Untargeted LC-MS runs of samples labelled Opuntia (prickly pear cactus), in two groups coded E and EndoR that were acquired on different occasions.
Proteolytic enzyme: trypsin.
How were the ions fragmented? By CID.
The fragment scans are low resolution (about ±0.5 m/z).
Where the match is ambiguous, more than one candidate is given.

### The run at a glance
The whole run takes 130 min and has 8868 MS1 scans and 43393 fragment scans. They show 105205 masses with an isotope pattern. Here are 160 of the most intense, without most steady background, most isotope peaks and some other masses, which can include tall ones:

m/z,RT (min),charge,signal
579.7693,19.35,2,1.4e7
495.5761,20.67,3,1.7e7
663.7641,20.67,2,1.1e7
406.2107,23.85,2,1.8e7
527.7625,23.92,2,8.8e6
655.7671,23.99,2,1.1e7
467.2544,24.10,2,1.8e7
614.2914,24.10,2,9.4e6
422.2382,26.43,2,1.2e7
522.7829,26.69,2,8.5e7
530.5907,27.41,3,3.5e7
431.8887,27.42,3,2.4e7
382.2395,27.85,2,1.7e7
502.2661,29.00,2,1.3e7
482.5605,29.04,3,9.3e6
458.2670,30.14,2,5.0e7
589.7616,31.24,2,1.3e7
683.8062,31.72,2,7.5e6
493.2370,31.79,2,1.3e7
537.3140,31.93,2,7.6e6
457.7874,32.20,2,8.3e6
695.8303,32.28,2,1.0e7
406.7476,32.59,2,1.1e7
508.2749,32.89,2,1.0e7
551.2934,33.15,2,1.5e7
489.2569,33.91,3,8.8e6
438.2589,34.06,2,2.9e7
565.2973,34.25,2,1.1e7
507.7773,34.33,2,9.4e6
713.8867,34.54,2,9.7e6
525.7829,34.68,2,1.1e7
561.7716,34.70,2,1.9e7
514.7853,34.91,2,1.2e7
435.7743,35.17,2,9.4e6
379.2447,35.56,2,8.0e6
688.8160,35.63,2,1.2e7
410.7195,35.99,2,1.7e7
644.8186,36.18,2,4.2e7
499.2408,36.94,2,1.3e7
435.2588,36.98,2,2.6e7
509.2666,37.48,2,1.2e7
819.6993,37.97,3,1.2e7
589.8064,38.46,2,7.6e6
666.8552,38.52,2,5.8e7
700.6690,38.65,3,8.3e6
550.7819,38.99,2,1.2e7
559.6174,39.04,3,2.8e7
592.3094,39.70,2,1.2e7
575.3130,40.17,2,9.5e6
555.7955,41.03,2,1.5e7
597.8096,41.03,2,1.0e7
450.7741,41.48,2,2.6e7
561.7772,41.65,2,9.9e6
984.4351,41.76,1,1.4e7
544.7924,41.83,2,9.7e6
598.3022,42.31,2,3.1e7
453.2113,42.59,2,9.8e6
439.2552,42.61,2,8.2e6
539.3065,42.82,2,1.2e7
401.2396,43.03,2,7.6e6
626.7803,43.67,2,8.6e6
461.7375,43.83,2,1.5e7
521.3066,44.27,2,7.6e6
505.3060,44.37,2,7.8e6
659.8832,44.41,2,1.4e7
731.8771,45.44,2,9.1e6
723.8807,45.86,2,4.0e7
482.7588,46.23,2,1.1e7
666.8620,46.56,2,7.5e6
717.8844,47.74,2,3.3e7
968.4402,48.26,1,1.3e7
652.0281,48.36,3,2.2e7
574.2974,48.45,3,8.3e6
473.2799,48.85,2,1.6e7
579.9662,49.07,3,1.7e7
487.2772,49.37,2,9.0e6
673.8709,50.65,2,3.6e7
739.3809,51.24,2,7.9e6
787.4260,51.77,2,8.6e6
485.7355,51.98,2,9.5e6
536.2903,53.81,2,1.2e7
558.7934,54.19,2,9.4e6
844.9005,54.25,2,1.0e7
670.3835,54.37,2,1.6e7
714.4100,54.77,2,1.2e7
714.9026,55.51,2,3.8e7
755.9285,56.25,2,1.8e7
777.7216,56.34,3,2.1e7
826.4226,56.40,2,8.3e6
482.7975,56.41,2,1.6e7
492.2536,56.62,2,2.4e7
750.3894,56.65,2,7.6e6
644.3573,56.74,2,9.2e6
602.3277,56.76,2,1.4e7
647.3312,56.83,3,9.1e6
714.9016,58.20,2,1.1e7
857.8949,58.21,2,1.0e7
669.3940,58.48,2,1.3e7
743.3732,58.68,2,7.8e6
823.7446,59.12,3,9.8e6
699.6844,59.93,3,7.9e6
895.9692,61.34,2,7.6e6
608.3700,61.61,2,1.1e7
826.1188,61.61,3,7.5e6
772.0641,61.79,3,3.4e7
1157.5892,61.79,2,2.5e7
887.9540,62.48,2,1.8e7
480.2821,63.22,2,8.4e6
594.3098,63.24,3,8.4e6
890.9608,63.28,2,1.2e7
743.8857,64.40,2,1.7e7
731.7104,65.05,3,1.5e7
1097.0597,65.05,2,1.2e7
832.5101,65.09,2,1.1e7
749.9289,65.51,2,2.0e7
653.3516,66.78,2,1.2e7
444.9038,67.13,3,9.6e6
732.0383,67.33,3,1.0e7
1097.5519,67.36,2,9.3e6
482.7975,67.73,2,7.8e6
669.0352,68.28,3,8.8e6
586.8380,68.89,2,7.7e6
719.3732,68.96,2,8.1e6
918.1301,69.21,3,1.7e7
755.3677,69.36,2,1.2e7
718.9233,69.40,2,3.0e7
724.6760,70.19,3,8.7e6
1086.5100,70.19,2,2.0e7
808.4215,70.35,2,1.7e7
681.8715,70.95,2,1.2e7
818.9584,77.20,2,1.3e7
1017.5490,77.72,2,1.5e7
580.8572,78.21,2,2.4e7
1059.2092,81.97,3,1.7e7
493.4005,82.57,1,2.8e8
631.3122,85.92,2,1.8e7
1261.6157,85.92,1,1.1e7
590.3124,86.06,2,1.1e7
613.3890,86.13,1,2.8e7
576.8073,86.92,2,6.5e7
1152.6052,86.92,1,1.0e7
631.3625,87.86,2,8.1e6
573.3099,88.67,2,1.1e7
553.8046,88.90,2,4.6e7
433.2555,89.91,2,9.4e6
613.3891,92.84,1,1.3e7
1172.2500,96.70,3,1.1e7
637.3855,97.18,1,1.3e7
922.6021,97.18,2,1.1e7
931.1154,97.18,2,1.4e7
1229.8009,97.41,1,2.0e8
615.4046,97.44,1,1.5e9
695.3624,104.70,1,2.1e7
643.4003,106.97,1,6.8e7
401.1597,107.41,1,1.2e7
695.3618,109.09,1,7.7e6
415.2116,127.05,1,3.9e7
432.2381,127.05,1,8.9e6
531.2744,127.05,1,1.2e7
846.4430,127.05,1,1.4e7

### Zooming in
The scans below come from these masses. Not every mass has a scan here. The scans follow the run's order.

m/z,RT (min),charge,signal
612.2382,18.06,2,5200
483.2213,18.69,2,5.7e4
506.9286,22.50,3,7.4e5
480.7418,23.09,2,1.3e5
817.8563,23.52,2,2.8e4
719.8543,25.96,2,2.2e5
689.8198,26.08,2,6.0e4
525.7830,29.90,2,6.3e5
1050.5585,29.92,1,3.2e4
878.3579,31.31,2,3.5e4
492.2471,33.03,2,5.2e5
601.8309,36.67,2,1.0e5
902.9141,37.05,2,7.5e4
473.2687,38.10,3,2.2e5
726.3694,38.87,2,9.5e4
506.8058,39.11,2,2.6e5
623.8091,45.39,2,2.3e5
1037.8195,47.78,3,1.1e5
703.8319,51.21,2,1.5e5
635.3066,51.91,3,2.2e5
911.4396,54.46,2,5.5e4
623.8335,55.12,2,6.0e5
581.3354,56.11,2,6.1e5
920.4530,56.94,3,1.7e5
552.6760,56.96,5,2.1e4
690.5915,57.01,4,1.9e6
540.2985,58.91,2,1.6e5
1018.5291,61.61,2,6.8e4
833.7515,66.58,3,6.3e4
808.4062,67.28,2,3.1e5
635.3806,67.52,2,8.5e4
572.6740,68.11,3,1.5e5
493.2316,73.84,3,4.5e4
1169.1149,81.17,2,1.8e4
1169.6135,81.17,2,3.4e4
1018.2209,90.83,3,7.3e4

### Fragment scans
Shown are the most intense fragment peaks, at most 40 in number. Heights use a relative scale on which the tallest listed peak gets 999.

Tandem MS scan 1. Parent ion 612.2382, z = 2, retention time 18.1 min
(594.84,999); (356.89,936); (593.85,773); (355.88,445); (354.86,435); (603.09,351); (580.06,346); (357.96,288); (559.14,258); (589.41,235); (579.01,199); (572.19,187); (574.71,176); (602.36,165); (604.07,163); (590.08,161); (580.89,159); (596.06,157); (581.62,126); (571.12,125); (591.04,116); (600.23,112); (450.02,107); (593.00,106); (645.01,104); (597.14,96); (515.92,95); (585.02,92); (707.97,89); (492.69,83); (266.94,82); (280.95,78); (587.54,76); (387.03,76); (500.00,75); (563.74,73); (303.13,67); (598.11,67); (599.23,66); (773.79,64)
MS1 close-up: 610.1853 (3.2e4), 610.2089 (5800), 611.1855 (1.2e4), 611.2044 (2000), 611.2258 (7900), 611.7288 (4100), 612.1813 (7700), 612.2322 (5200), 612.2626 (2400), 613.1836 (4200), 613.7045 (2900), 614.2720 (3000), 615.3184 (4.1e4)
Candidates:
* (pyro)-QQM(ox)EEEM(ox)QR, high, 99%
Peak labels: 354.86 [y5^2] | 603.09 [prec-18^2] | 579.01 [y4] | 450.02 [y3] | 645.01 [b5] | 515.92 [b4] | 707.97 [y5] | 492.69 [y7^2] | 280.95 [y4-18^2] | 387.03 [b3] | 303.13 [y2]

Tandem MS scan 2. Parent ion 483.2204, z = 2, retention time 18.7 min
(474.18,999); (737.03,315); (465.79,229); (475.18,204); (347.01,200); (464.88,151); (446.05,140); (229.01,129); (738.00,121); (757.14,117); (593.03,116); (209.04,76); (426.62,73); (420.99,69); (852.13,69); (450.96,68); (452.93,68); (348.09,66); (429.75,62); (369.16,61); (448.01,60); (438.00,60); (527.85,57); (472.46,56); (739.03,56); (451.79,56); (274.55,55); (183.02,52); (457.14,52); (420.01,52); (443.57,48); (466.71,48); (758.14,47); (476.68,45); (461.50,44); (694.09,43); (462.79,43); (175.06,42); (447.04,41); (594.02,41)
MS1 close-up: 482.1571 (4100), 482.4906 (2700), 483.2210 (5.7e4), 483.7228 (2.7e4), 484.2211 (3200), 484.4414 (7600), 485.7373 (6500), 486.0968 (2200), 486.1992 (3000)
Candidates:
* LDGSM(ox)VGDR, high, 98%
Peak labels: 474.18 [prec-18^2] | 737.03 [y7] | 347.01 [y3] | 446.05 [y4] | 229.01 [b2] | 738.00 [y7 M+1] | 593.03 [y5] | 426.62 [y8^2] | 852.13 [y8] | 369.16 [y7^2] | 175.06 [y1] | 447.04 [y4 M+1] | 594.02 [y5 M+1]

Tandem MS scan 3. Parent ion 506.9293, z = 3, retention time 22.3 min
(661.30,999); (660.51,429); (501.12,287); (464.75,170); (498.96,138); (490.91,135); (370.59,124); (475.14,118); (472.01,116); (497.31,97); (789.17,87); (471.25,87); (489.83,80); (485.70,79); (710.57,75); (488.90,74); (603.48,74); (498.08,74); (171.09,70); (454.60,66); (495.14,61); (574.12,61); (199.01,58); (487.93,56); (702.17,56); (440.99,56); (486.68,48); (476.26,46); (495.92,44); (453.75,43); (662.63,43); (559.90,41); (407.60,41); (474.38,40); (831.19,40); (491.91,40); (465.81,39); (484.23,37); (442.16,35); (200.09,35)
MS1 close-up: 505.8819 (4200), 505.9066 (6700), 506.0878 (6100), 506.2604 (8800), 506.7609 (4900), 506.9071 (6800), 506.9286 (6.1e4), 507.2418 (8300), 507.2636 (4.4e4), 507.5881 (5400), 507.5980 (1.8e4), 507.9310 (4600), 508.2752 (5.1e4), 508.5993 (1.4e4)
Candidates: none found

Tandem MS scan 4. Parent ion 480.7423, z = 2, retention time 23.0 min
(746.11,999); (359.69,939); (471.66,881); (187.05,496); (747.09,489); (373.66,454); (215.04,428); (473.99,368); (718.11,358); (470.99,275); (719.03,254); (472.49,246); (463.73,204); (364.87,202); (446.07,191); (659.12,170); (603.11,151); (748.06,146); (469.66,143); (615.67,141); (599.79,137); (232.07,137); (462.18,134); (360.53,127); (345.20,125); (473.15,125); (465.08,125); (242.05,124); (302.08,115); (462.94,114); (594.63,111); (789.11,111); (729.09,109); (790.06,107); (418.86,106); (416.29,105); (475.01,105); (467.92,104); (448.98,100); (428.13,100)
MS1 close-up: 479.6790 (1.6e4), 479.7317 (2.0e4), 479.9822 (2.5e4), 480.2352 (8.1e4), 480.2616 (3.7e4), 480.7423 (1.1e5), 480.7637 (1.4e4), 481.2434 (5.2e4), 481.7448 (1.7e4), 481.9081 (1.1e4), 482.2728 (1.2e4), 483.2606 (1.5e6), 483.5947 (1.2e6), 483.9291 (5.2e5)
Candidates:
* DVSGEQLGR, fairly high, 95%
Peak labels: 471.66 [prec-18^2] | 187.05 [a2] | 373.66 [y7^2] | 215.04 [b2] | 232.07 [y2] | 345.20 [y3] | 473.15 [y4] | 302.08 [b3]

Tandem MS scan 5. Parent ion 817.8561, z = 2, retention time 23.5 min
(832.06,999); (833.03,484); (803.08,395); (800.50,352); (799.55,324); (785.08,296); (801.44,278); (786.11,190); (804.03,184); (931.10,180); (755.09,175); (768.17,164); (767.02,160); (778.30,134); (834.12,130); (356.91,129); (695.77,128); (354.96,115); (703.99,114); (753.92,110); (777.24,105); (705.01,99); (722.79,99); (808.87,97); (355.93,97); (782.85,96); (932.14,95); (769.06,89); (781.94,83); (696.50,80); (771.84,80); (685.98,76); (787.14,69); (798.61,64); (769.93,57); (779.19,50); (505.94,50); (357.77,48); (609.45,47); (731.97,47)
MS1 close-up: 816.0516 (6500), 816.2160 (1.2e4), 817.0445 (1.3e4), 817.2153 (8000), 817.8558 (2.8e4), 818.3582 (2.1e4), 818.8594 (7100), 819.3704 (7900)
Candidates:
* ATTEDGEVPTQDDEK, fairly high, 90%
Peak labels: 832.06 [y7] | 833.03 [y7 M+1] | 803.08 [b8] | 785.08 [b8-18] | 786.11 [b8-18 M+1] | 804.03 [b8 M+1] | 931.10 [y8] | 703.99 [b7] | 808.87 [prec-18^2] | 932.14 [y8 M+1] | 685.98 [b7-18] | 505.94 [y4]

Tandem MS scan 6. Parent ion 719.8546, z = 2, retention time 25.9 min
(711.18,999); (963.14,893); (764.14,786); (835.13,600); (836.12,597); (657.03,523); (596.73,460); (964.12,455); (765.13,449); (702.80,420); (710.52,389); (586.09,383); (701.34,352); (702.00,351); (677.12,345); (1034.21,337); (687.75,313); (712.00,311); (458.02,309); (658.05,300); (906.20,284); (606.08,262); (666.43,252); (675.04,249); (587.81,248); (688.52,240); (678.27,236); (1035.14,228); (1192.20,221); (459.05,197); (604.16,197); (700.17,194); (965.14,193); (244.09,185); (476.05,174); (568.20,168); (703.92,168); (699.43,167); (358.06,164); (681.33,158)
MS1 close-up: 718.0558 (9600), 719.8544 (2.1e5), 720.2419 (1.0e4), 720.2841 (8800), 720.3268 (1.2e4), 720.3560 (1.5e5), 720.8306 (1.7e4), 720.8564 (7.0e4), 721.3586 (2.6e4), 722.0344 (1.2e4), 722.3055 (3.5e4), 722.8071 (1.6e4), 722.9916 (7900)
Candidates:
* FIGSAGAASATM(ox)NPK, high, 99%
Peak labels: 963.14 [y10] | 764.14 [y7] | 835.13 [y8] | 964.12 [y10 M+1] | 765.13 [y7 M+1] | 710.52 [prec-18^2] | 586.09 [b7-18] | 677.12 [y6] | 1034.21 [y11] | 458.02 [b5-18] | 906.20 [y9] | 606.08 [y5] | 675.04 [b8] | 1035.14 [y11 M+1] | 604.16 [b7] | 244.09 [y2 or y4-18^2] | 476.05 [b5] | 358.06 [y3]

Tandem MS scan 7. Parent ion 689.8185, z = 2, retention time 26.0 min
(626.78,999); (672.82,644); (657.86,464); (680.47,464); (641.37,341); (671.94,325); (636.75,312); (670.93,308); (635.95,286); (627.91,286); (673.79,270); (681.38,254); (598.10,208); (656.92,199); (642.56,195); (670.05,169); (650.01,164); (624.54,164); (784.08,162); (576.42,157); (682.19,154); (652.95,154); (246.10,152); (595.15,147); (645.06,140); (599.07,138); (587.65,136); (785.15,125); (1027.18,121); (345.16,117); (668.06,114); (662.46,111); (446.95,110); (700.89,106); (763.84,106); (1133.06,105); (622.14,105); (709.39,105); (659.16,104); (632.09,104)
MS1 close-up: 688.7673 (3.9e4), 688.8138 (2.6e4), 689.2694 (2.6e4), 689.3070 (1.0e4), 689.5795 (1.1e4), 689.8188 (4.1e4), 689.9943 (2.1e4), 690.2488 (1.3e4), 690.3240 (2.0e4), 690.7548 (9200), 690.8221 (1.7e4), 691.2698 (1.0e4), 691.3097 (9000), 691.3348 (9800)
Candidates:
* GM(ox)M(ox)NEGEGPVVVK, very low, 25%
Peak labels: 680.47 [prec-18^2] | 598.10 [y6] | 784.08 [y8] | 246.10 [y2] | 595.15 [b5] | 587.65 [y11^2] | 1027.18 [y10] | 345.16 [y3]

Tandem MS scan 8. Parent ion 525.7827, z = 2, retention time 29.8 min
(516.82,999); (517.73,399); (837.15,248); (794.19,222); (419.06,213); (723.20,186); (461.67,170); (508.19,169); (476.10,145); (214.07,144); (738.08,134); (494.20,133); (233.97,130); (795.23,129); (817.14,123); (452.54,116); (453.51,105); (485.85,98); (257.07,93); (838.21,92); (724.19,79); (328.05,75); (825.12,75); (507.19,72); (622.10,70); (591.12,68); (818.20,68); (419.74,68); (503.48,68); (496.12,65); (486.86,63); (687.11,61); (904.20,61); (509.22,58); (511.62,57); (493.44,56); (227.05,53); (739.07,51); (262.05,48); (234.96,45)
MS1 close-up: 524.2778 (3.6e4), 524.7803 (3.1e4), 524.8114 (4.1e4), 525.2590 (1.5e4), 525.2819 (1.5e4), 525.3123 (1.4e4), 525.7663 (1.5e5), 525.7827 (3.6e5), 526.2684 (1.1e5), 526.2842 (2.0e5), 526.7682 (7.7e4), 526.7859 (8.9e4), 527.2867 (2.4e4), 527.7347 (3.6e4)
Candidates:
* AGQATQFLSK, high, 99%
Peak labels: 516.82 [prec-18^2] | 794.19 [y7] | 723.20 [y6] | 461.67 [y8^2] | 476.10 [y4-18] | 494.20 [y4] | 233.97 [y2] | 795.23 [y7 M+1] | 817.14 [b8] | 257.07 [b3] | 724.19 [y6 M+1] | 328.05 [b4] | 622.10 [y5] | 818.20 [b8 M+1] | 687.11 [b7-17]

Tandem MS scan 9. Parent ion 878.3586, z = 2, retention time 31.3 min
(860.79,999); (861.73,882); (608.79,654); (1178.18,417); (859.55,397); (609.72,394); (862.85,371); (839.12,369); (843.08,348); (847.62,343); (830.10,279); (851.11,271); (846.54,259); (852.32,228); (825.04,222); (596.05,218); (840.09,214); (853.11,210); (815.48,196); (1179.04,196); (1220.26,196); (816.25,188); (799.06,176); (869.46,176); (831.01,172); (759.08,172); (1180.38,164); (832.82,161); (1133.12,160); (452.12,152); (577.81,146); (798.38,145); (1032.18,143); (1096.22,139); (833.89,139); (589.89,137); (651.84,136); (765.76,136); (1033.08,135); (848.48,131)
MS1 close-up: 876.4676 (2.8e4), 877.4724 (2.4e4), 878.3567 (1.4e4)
Candidates:
* NEYESTGSEYGSGYGR, fairly high, 90%
Peak labels: 596.05 [y6] | 869.46 [prec-18^2] | 452.12 [y4]

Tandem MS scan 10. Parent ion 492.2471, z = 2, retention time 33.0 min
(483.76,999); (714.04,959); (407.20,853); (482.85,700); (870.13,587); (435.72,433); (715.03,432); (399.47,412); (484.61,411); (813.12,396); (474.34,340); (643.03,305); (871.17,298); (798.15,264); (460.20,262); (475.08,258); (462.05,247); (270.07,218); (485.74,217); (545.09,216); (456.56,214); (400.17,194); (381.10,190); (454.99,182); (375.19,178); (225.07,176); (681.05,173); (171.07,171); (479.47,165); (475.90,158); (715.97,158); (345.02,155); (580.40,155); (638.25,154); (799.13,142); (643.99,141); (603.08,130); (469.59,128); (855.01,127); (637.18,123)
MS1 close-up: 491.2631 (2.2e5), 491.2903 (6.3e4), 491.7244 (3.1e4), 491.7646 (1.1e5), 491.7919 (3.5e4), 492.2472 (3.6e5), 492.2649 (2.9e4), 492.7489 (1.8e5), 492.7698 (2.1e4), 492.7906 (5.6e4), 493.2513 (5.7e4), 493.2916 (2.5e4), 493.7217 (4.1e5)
Candidates:
* IGVAM(ox)DFSK, medium, 70%
Peak labels: 714.04 [y6] | 407.20 [y7^2] | 482.85 [prec-18^2] | 870.13 [y8] | 435.72 [y8^2] | 715.03 [y6 M+1] | 813.12 [y7] | 643.03 [y5] | 871.17 [y8 M+1] | 270.07 [b3] | 381.10 [y3] | 171.07 [b2] | 643.99 [y5 M+1] | 603.08 [b6]

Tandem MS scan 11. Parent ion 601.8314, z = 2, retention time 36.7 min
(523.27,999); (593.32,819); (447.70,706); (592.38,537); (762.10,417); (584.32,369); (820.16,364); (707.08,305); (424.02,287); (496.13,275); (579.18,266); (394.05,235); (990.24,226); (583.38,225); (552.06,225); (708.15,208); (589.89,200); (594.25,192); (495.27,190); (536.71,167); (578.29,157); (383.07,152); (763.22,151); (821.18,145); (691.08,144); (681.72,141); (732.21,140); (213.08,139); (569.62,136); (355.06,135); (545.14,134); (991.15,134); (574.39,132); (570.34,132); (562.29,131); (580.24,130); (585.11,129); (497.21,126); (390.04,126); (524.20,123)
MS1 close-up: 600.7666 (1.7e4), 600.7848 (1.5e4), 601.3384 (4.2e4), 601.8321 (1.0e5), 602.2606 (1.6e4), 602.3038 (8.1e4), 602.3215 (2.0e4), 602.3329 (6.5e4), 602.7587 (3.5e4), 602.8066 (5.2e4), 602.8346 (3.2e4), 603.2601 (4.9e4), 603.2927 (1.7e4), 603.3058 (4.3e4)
Candidates:
* VLAVLNQASC(cam)K, high, 99%
Peak labels: 592.38 [prec-18^2] | 820.16 [y7] | 707.08 [y6] | 496.13 [b5] | 394.05 [y3] | 990.24 [y9] | 552.06 [y10^2] | 383.07 [b4] | 821.18 [y7 M+1] | 213.08 [b2] | 355.06 [a4] | 991.15 [y9 M+1]

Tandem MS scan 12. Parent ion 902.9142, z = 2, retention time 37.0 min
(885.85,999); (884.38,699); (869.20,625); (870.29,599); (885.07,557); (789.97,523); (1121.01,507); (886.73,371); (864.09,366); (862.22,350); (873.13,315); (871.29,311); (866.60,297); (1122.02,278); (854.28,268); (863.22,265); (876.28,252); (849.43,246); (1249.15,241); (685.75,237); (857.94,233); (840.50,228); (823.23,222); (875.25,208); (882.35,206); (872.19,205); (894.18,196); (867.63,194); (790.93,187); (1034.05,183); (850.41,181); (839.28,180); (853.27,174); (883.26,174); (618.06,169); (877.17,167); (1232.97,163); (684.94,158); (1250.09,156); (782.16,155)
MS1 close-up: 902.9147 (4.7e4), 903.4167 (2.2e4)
Candidates:
* LLSEIQSEDGDDAEQR, fairly high, 90%
Peak labels: 789.97 [y7] | 1121.01 [y10] | 1122.02 [y10 M+1] | 1249.15 [y11] | 790.93 [y7 M+1] | 1034.05 [y9] | 618.06 [y5] | 1250.09 [y11 M+1]

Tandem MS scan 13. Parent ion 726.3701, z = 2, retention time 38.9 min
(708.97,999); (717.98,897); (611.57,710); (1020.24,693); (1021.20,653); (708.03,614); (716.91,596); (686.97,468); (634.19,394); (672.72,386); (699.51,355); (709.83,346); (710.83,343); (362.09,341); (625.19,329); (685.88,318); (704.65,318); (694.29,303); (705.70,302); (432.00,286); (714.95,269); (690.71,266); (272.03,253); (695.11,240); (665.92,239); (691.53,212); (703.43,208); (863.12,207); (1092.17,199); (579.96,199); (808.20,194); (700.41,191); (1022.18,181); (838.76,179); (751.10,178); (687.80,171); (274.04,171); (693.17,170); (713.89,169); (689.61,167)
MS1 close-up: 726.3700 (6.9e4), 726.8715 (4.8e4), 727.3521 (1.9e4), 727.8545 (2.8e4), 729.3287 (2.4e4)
Candidates:
* IC(cam)GTPDGPPITAPR, fairly high, 90%
Peak labels: 1020.24 [y10] | 716.91 [prec-18^2] | 432.00 [b4] | 272.03 [y2] | 808.20 [y8] | 751.10 [y7] | 274.04 [b2]

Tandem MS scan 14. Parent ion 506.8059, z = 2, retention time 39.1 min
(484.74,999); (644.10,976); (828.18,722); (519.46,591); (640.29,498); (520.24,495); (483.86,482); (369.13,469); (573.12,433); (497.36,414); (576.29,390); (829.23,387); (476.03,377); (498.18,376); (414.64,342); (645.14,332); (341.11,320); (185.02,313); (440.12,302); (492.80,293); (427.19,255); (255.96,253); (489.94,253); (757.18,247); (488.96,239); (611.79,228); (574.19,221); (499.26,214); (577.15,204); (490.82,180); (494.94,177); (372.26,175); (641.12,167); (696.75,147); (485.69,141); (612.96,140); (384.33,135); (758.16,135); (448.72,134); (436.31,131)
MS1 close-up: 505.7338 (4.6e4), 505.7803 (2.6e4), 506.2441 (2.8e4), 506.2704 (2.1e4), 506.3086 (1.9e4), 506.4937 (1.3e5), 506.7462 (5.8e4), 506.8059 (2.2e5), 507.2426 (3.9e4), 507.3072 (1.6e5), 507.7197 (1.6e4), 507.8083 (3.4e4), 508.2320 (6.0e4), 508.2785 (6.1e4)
Candidates:
* LAAIAPSLEK, medium, 80%
Peak labels: 644.10 [y6] | 828.18 [y8] | 369.13 [b4] | 573.12 [y5] | 497.36 [prec-18^2] | 829.23 [y8 M+1] | 476.03 [y4] | 414.64 [y8^2] | 645.14 [y6 M+1] | 185.02 [b2] | 440.12 [b5] | 255.96 [b3] | 757.18 [y7] | 574.19 [y5 M+1] | 758.16 [y7 M+1]

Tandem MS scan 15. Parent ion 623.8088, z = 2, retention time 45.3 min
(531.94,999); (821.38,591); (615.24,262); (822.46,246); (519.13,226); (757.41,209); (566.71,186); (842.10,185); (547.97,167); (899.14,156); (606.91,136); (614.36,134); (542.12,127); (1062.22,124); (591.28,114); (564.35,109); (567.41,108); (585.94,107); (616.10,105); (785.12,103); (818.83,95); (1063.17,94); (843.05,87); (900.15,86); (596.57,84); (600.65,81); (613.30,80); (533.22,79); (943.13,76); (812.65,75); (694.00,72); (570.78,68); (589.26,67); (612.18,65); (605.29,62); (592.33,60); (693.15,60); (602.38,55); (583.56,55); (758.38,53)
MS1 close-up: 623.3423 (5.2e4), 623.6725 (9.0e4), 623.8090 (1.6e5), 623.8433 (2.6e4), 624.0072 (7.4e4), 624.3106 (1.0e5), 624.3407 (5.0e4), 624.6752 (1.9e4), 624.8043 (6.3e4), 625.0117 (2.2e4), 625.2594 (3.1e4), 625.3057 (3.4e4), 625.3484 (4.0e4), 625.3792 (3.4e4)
Candidates:
* IAYGGAQEYFK, low, 50%
* LAYGGAQEYFK, low, 50%
These differ only by I and L, which have the same mass.
Peak labels under the best match: 531.94 [y9^2] | 842.10 [y7] | 899.14 [y8] | 1062.22 [y9] | 585.94 [y4] | 785.12 [y6] | 1063.17 [y9 M+1] | 843.05 [y7 M+1] | 900.15 [y8 M+1] | 533.22 [b6]

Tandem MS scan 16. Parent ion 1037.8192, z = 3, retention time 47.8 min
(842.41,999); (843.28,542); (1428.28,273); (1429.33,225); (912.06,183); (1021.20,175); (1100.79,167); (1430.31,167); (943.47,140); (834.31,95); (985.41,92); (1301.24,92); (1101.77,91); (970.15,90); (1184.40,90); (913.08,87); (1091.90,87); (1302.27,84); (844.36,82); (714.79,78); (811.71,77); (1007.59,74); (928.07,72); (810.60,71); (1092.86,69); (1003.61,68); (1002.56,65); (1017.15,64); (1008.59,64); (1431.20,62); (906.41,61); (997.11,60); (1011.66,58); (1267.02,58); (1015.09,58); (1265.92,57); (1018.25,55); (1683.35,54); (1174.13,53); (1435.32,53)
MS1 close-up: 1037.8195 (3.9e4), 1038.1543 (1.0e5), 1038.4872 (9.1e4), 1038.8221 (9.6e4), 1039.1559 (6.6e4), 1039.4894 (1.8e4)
Candidates:
* VSTVHSM(ox)AVLGQSDPPSTGAFNPAYADTM(ox)K, fairly high, 90%
Peak labels: 842.41 [y16^2] | 1428.28 [b14] | 1429.33 [b14 M+1] | 912.06 [y8] | 1100.79 [b22^2] | 943.47 [y18^2] | 1301.24 [y12] | 1184.40 [b24^2] | 913.08 [y8 M+1] | 1302.27 [y12 M+1] | 714.79 [b14^2] | 811.71 [b16^2] | 928.07 [b9] | 1265.92 [b25^2] | 1683.35 [y16]

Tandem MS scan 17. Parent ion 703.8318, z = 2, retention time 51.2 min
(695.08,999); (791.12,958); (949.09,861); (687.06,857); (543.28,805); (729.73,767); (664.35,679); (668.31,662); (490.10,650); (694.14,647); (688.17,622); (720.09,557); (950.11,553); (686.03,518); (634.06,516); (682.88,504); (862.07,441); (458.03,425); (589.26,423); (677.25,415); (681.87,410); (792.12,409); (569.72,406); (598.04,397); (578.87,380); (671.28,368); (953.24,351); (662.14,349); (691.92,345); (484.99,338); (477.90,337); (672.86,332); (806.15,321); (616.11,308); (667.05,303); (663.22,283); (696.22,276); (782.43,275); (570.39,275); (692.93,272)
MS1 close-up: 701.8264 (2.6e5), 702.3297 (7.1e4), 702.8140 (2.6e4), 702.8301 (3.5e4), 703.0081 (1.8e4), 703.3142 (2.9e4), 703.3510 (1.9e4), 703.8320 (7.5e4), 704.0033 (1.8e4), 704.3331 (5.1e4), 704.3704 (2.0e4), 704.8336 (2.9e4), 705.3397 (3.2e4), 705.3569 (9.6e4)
Candidates:
* DSAALSAADDPFAR, fairly high, 90%
Peak labels: 791.12 [y7] | 949.09 [y9] | 687.06 [b8] | 490.10 [y4] | 720.09 [y6] | 950.11 [y9 M+1] | 862.07 [y8] | 458.03 [b5] | 792.12 [y7 M+1] | 616.11 [b7]

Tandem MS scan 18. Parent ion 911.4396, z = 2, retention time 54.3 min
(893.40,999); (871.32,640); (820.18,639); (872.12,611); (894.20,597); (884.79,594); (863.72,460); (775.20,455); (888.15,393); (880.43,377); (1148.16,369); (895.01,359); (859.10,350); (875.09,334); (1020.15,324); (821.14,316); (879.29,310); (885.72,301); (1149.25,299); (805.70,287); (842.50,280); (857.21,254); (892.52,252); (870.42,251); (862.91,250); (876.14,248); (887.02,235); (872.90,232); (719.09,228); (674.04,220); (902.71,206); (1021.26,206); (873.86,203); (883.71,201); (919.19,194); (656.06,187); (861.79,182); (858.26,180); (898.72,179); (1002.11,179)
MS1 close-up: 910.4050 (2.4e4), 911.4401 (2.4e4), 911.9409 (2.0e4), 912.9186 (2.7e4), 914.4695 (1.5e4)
Candidates:
* ASDVDSVQTVTSELDGAK, fairly high, 90%
Peak labels: 820.18 [y8] | 1148.16 [y11] | 1020.15 [y10] | 821.14 [y8 M+1] | 1149.25 [y11 M+1] | 719.09 [y7] | 674.04 [b7] | 1021.26 [y10 M+1] | 919.19 [y9] | 656.06 [b7-18] | 1002.11 [b10]

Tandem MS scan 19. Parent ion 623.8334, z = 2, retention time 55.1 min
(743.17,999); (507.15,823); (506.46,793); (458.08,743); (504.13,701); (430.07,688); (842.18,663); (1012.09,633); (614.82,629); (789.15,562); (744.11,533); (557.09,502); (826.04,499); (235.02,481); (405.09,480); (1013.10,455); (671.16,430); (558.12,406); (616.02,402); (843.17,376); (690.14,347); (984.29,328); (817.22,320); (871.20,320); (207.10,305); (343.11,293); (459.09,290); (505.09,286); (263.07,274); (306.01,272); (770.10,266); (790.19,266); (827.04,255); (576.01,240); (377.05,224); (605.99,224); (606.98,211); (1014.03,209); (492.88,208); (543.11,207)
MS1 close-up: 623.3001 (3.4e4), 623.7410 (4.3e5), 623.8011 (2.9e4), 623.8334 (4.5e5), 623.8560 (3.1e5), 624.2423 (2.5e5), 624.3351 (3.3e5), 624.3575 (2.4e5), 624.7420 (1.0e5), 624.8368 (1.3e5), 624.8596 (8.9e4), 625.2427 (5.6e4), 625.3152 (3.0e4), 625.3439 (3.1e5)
Candidates:
* AYAVVWVDPAR, high, 99%
Peak labels: 743.17 [y6] | 458.08 [y4] | 504.13 [b5] | 842.18 [y7] | 1012.09 [y9] | 614.82 [prec-18^2] | 789.15 [b7] | 744.11 [y6 M+1] | 557.09 [y5] | 235.02 [b2] | 405.09 [b4] | 1013.10 [y9 M+1] | 843.17 [y7 M+1] | 690.14 [b6] | 207.10 [a2] | 343.11 [y3] | 459.09 [y4 M+1] | 505.09 [b5 M+1] | 306.01 [b3] | 790.19 [b7 M+1] | 377.05 [a4]

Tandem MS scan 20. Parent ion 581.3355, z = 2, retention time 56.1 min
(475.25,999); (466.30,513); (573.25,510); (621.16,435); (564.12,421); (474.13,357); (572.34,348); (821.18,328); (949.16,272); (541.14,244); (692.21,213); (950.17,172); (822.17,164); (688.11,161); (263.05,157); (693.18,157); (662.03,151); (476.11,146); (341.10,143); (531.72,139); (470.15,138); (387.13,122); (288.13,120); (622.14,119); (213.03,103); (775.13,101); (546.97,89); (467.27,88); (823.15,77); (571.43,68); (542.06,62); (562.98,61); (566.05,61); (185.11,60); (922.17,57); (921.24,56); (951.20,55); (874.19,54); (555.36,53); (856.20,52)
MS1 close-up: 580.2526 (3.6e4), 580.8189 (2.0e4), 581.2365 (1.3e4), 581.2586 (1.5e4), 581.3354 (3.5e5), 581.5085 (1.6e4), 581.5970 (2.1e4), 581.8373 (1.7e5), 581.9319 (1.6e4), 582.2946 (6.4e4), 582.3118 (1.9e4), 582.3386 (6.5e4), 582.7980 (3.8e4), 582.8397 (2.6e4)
Candidates:
* VLQEAFSVLR, high, 99%
Peak labels: 475.25 [y8^2] | 466.30 [y8-18^2] | 573.25 [prec-17^2] | 621.16 [y5] | 474.13 [y4] | 572.34 [prec-18^2] | 821.18 [y7] | 541.14 [b5] | 692.21 [y6] | 822.17 [y7 M+1] | 688.11 [b6] | 341.10 [b3] | 531.72 [y9^2] | 470.15 [b4] | 387.13 [y3] | 288.13 [y2] | 622.14 [y5 M+1] | 213.03 [b2] | 775.13 [b7] | 542.06 [b5 M+1] | 185.11 [a2] | 874.19 [b8] | 856.20 [b8-18]

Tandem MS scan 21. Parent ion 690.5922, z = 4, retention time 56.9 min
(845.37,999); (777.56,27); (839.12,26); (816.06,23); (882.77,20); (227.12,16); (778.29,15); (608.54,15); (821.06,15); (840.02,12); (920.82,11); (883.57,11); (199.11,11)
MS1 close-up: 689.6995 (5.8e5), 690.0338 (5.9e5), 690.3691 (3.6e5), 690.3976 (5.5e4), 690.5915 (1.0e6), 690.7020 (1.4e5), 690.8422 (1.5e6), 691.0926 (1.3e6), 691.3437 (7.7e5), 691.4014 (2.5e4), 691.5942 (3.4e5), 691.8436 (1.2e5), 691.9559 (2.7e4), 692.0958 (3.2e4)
Candidates:
* LISDGSGAHAGWYVNYVEVTTTGPHK, low, 60%
Peak labels: 845.37 [y24^3] | 839.12 [y24-18^3] | 816.06 [y23^3] | 882.77 [y25^3]

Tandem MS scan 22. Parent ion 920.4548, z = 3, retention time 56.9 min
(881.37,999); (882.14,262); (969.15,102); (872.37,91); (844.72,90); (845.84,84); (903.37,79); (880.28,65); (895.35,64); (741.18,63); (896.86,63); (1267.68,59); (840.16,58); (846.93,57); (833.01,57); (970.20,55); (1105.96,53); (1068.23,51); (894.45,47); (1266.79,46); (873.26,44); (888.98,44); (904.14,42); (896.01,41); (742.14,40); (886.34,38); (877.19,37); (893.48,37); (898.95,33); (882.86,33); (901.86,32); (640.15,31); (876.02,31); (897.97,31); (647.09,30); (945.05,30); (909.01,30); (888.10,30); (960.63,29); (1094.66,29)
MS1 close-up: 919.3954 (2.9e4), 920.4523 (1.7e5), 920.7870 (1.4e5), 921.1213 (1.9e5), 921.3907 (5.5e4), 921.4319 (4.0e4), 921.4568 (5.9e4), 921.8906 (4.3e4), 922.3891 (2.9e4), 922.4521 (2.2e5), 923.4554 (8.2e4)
Candidates:
* LISDGSGAHAGWYVNYVEVTTTGPHK, fairly high, 90%
Peak labels: 881.37 [a10] | 969.15 [y9] | 844.72 [y24^3] | 741.18 [y7] | 840.16 [y8] | 970.20 [y9 M+1] | 1068.23 [y10] | 1266.79 [y24^2] | 640.15 [y6]

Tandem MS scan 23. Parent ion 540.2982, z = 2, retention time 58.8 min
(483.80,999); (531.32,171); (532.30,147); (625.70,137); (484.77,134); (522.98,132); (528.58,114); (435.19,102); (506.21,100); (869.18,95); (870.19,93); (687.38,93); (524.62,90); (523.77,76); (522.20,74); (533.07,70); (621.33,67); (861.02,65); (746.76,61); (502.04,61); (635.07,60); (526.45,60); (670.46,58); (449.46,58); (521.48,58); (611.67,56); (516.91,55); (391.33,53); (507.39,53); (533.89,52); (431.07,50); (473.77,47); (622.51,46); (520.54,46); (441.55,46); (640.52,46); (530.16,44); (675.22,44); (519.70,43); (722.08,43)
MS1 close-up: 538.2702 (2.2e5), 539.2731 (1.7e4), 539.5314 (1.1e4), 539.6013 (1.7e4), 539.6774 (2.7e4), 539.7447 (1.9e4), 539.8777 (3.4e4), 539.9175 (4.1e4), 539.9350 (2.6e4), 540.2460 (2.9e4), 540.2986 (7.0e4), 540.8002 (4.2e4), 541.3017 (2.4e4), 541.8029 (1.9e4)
Candidates:
* IPYAELFAR, high, 98%
Peak labels: 483.80 [y8^2] | 531.32 [prec-18^2] | 435.19 [y7^2] | 506.21 [y4] | 869.18 [y7] | 687.38 [b6] | 635.07 [y5]

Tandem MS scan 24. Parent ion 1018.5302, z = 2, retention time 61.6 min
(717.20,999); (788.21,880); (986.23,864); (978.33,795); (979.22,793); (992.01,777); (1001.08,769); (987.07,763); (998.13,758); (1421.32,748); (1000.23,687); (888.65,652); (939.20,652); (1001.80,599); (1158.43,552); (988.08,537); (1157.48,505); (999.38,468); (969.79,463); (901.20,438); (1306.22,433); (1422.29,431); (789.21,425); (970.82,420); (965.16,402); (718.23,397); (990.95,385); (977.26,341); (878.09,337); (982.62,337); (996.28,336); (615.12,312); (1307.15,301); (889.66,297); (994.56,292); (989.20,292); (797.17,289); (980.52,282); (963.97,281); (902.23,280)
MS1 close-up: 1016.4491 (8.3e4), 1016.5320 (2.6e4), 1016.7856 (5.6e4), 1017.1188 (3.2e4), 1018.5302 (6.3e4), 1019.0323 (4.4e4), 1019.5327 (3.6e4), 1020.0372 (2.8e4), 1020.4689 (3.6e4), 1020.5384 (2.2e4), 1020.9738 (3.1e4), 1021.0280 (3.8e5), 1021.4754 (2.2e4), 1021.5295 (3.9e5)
Candidates:
* IM(ox)AGLLDQYNLAGNSQALK, fairly high, 90%
Peak labels: 717.20 [y7] | 788.21 [y8] | 1421.32 [y13] | 901.20 [y9] | 1306.22 [y12] | 1422.29 [y13 M+1] | 789.21 [y8 M+1] | 718.23 [y7 M+1] | 615.12 [b6] | 1307.15 [y12 M+1] | 902.23 [y9 M+1]

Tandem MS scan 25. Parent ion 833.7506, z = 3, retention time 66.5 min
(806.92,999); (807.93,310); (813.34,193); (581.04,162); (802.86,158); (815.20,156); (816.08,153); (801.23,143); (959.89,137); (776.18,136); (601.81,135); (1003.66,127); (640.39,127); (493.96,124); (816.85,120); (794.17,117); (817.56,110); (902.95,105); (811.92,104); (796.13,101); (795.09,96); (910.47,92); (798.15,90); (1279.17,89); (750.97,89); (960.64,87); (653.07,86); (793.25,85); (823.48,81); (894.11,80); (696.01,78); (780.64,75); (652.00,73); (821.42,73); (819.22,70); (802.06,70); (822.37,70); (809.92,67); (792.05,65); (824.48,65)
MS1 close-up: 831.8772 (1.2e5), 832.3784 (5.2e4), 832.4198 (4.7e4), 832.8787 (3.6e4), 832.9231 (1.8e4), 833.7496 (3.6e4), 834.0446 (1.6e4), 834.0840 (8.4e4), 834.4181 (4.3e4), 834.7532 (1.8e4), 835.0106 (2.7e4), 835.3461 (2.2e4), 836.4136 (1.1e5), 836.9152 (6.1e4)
Candidates:
* QVYYAAPGVVTAPFQGVAVSGDM(ox)R, medium, 80%
Peak labels: 581.04 [y5] | 959.89 [b19^2] | 776.18 [b7-17 or y15^2] | 601.81 [b12-18^2] | 1003.66 [b20^2] | 640.39 [y12^2] | 493.96 [y4] | 910.47 [b18^2] | 1279.17 [y12] | 750.97 [y7] | 793.25 [b7] | 696.01 [b6]

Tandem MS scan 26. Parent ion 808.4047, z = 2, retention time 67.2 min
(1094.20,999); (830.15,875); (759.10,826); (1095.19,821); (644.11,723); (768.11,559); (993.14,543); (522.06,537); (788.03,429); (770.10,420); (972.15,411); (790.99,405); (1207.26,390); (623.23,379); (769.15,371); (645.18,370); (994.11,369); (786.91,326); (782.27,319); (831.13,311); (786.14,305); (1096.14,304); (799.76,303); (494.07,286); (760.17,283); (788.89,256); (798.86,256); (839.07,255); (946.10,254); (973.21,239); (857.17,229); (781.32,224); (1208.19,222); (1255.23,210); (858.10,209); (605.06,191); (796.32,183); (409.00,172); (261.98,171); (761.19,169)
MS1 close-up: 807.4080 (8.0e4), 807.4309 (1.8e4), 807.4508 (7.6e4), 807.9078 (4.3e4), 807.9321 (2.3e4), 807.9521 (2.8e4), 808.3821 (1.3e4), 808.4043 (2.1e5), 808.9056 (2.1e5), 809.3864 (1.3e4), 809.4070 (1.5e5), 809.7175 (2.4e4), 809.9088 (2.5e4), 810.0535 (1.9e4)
Candidates:
* GFGFITYADPSVVDK, high, 99%
Peak labels: 1094.20 [y10] | 830.15 [y8] | 759.10 [y7] | 1095.19 [y10 M+1] | 644.11 [y6] | 768.11 [b7-18] | 993.14 [y9] | 522.06 [b5] | 972.15 [b9] | 1207.26 [y11] | 645.18 [y6 M+1] | 994.11 [y9 M+1] | 831.13 [y8 M+1] | 786.14 [b7] | 494.07 [a5] | 760.17 [y7 M+1] | 839.07 [b8-18] | 973.21 [b9 M+1] | 857.17 [b8] | 1208.19 [y11 M+1] | 1255.23 [b12] | 605.06 [b6-18] | 409.00 [b4] | 261.98 [y2 or b3]

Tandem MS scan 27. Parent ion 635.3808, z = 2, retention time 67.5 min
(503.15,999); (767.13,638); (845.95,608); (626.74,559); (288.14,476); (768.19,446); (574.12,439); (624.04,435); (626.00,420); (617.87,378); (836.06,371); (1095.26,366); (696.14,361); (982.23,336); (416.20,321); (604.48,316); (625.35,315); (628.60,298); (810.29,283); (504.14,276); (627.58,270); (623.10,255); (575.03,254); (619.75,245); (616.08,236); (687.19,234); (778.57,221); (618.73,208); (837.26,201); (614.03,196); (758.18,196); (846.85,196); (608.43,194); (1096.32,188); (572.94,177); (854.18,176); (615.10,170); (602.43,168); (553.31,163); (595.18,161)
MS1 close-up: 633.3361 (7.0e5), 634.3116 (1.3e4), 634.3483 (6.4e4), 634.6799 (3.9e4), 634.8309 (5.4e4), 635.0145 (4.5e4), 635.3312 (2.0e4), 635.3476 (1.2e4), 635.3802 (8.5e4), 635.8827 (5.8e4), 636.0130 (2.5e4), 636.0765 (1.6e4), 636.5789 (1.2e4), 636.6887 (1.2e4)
Candidates:
* VALVEALASQIR, high, 99%
Peak labels: 503.15 [y4] | 767.13 [b8] | 288.14 [y2] | 574.12 [y5] | 626.00 [prec-18^2] | 1095.26 [b11] | 696.14 [b7] | 982.23 [b10] | 416.20 [y3] | 504.14 [y4 M+1] | 687.19 [y6] | 758.18 [y7] | 1096.32 [b11 M+1] | 854.18 [b9]

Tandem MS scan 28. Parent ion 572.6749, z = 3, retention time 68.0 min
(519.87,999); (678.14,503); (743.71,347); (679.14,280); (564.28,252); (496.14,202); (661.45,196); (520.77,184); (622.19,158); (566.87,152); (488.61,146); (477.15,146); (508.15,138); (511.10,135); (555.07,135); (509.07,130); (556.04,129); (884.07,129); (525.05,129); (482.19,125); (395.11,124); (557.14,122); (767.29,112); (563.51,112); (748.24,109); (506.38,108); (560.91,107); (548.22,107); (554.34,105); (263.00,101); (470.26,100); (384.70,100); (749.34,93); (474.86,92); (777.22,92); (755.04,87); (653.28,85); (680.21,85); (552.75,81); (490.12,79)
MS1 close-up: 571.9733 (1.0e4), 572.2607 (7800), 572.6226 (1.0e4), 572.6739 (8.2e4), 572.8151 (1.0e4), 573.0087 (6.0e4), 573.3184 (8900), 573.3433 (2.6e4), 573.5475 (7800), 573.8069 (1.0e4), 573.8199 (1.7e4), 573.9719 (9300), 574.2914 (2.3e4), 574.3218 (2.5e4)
Candidates:
* KLADQLVGNVGLIFTK, fairly high, 90%
Peak labels: 519.87 [b10^2] | 678.14 [y6] | 679.14 [y6 M+1] | 661.45 [b13^2] | 566.87 [prec-18^3] | 508.15 [y4] | 395.11 [y3] | 548.22 [b11^2] | 470.26 [b9^2] | 384.70 [b7^2] | 474.86 [y9^2] | 777.22 [y7] | 490.12 [y4-18]

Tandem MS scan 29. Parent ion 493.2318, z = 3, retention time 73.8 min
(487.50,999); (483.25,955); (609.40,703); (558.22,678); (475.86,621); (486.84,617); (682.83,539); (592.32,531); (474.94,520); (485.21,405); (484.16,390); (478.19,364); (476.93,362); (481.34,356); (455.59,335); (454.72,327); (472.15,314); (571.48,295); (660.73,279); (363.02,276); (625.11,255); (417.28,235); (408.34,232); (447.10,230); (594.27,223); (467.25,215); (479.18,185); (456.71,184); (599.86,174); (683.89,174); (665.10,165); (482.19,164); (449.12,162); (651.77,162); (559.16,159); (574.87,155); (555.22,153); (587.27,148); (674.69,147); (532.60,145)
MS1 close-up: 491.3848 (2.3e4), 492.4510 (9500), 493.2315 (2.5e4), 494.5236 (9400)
Candidates: none found

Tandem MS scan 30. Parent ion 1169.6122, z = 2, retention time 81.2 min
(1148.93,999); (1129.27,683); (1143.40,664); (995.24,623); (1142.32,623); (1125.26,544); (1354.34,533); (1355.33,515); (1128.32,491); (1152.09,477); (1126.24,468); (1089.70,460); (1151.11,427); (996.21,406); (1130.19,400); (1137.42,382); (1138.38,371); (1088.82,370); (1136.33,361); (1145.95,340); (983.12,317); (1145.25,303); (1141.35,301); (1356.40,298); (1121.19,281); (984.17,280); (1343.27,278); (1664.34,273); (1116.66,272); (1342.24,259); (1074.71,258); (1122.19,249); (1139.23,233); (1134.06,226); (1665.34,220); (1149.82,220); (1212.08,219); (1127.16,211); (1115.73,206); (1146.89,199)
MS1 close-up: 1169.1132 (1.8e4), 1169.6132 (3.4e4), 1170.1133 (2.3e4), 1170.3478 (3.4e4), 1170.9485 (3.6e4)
Candidates: no reliable match

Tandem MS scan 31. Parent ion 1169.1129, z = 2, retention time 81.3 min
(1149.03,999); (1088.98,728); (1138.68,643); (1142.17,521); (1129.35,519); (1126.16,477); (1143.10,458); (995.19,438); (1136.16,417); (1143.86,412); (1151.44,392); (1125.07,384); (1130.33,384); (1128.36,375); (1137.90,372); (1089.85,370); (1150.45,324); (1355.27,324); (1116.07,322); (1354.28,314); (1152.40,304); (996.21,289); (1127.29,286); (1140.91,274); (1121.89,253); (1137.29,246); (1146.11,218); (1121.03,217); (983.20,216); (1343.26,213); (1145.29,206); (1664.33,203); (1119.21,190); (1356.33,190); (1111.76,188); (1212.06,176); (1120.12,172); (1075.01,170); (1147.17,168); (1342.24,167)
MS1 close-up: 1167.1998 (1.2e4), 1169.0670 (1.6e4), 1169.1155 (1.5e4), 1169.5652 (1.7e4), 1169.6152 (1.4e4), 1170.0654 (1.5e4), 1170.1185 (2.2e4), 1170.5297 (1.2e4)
Candidates:
* EGQVM(ox)LPVLPYVPLSPDVPDR, low, 45%
Peak labels: -

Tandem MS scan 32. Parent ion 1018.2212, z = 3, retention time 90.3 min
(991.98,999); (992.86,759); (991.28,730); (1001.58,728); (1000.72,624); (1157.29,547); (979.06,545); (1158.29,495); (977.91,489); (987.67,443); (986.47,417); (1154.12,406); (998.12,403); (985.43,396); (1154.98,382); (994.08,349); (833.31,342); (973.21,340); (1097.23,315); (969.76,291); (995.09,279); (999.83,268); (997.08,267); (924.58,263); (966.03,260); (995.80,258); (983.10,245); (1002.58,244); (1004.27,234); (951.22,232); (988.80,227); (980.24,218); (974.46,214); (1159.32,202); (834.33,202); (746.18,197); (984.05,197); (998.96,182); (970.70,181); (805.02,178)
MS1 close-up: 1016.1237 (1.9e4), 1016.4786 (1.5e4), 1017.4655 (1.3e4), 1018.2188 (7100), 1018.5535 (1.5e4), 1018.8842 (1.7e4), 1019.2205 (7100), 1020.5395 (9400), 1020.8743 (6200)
Candidates:
* GIDM(ox)VTINPAM(ox)VIGPLLQPTLNTSAAAIAK, low, 60%
Peak labels: 1154.12 [y23^2] | 833.31 [y17^2] | 1097.23 [y22^2] | 997.08 [b19^2] | 746.18 [b7] | 805.02 [y16^2]

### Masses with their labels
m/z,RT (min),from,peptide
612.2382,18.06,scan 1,(pyro)-QQM(ox)EEEM(ox)QR
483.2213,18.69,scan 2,LDGSM(ox)VGDR
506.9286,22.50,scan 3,unlabelled
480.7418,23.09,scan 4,DVSGEQLGR
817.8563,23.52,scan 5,ATTEDGEVPTQDDEK
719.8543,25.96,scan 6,FIGSAGAASATM(ox)NPK
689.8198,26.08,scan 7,GM(ox)M(ox)NEGEGPVVVK (only a guess)
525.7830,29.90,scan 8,AGQATQFLSK
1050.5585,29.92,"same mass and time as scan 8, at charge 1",AGQATQFLSK
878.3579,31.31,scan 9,NEYESTGSEYGSGYGR
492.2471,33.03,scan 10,IGVAM(ox)DFSK (uncertain)
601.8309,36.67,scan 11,VLAVLNQASC(cam)K
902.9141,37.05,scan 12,LLSEIQSEDGDDAEQR
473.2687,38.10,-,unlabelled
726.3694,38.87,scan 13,IC(cam)GTPDGPPITAPR
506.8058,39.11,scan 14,LAAIAPSLEK (uncertain)
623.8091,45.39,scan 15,IAYGGAQEYFK (I or L uncertain)
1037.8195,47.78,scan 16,VSTVHSM(ox)AVLGQSDPPSTGAFNPAYADTM(ox)K
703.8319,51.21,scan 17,DSAALSAADDPFAR
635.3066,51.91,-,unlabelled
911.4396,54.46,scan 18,ASDVDSVQTVTSELDGAK
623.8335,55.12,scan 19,AYAVVWVDPAR
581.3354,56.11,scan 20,VLQEAFSVLR
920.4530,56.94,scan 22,LISDGSGAHAGWYVNYVEVTTTGPHK
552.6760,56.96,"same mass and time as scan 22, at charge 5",LISDGSGAHAGWYVNYVEVTTTGPHK
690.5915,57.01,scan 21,LISDGSGAHAGWYVNYVEVTTTGPHK (uncertain)
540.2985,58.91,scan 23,IPYAELFAR
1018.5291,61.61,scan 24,IM(ox)AGLLDQYNLAGNSQALK
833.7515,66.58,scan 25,QVYYAAPGVVTAPFQGVAVSGDM(ox)R (uncertain)
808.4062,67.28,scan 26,GFGFITYADPSVVDK
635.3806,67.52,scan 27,VALVEALASQIR
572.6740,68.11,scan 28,KLADQLVGNVGLIFTK
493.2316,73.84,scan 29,unlabelled
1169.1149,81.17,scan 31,EGQVM(ox)LPVLPYVPLSPDVPDR (only a guess)
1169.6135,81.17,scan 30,unlabelled
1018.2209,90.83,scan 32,GIDM(ox)VTINPAM(ox)VIGPLLQPTLNTSAAAIAK (uncertain)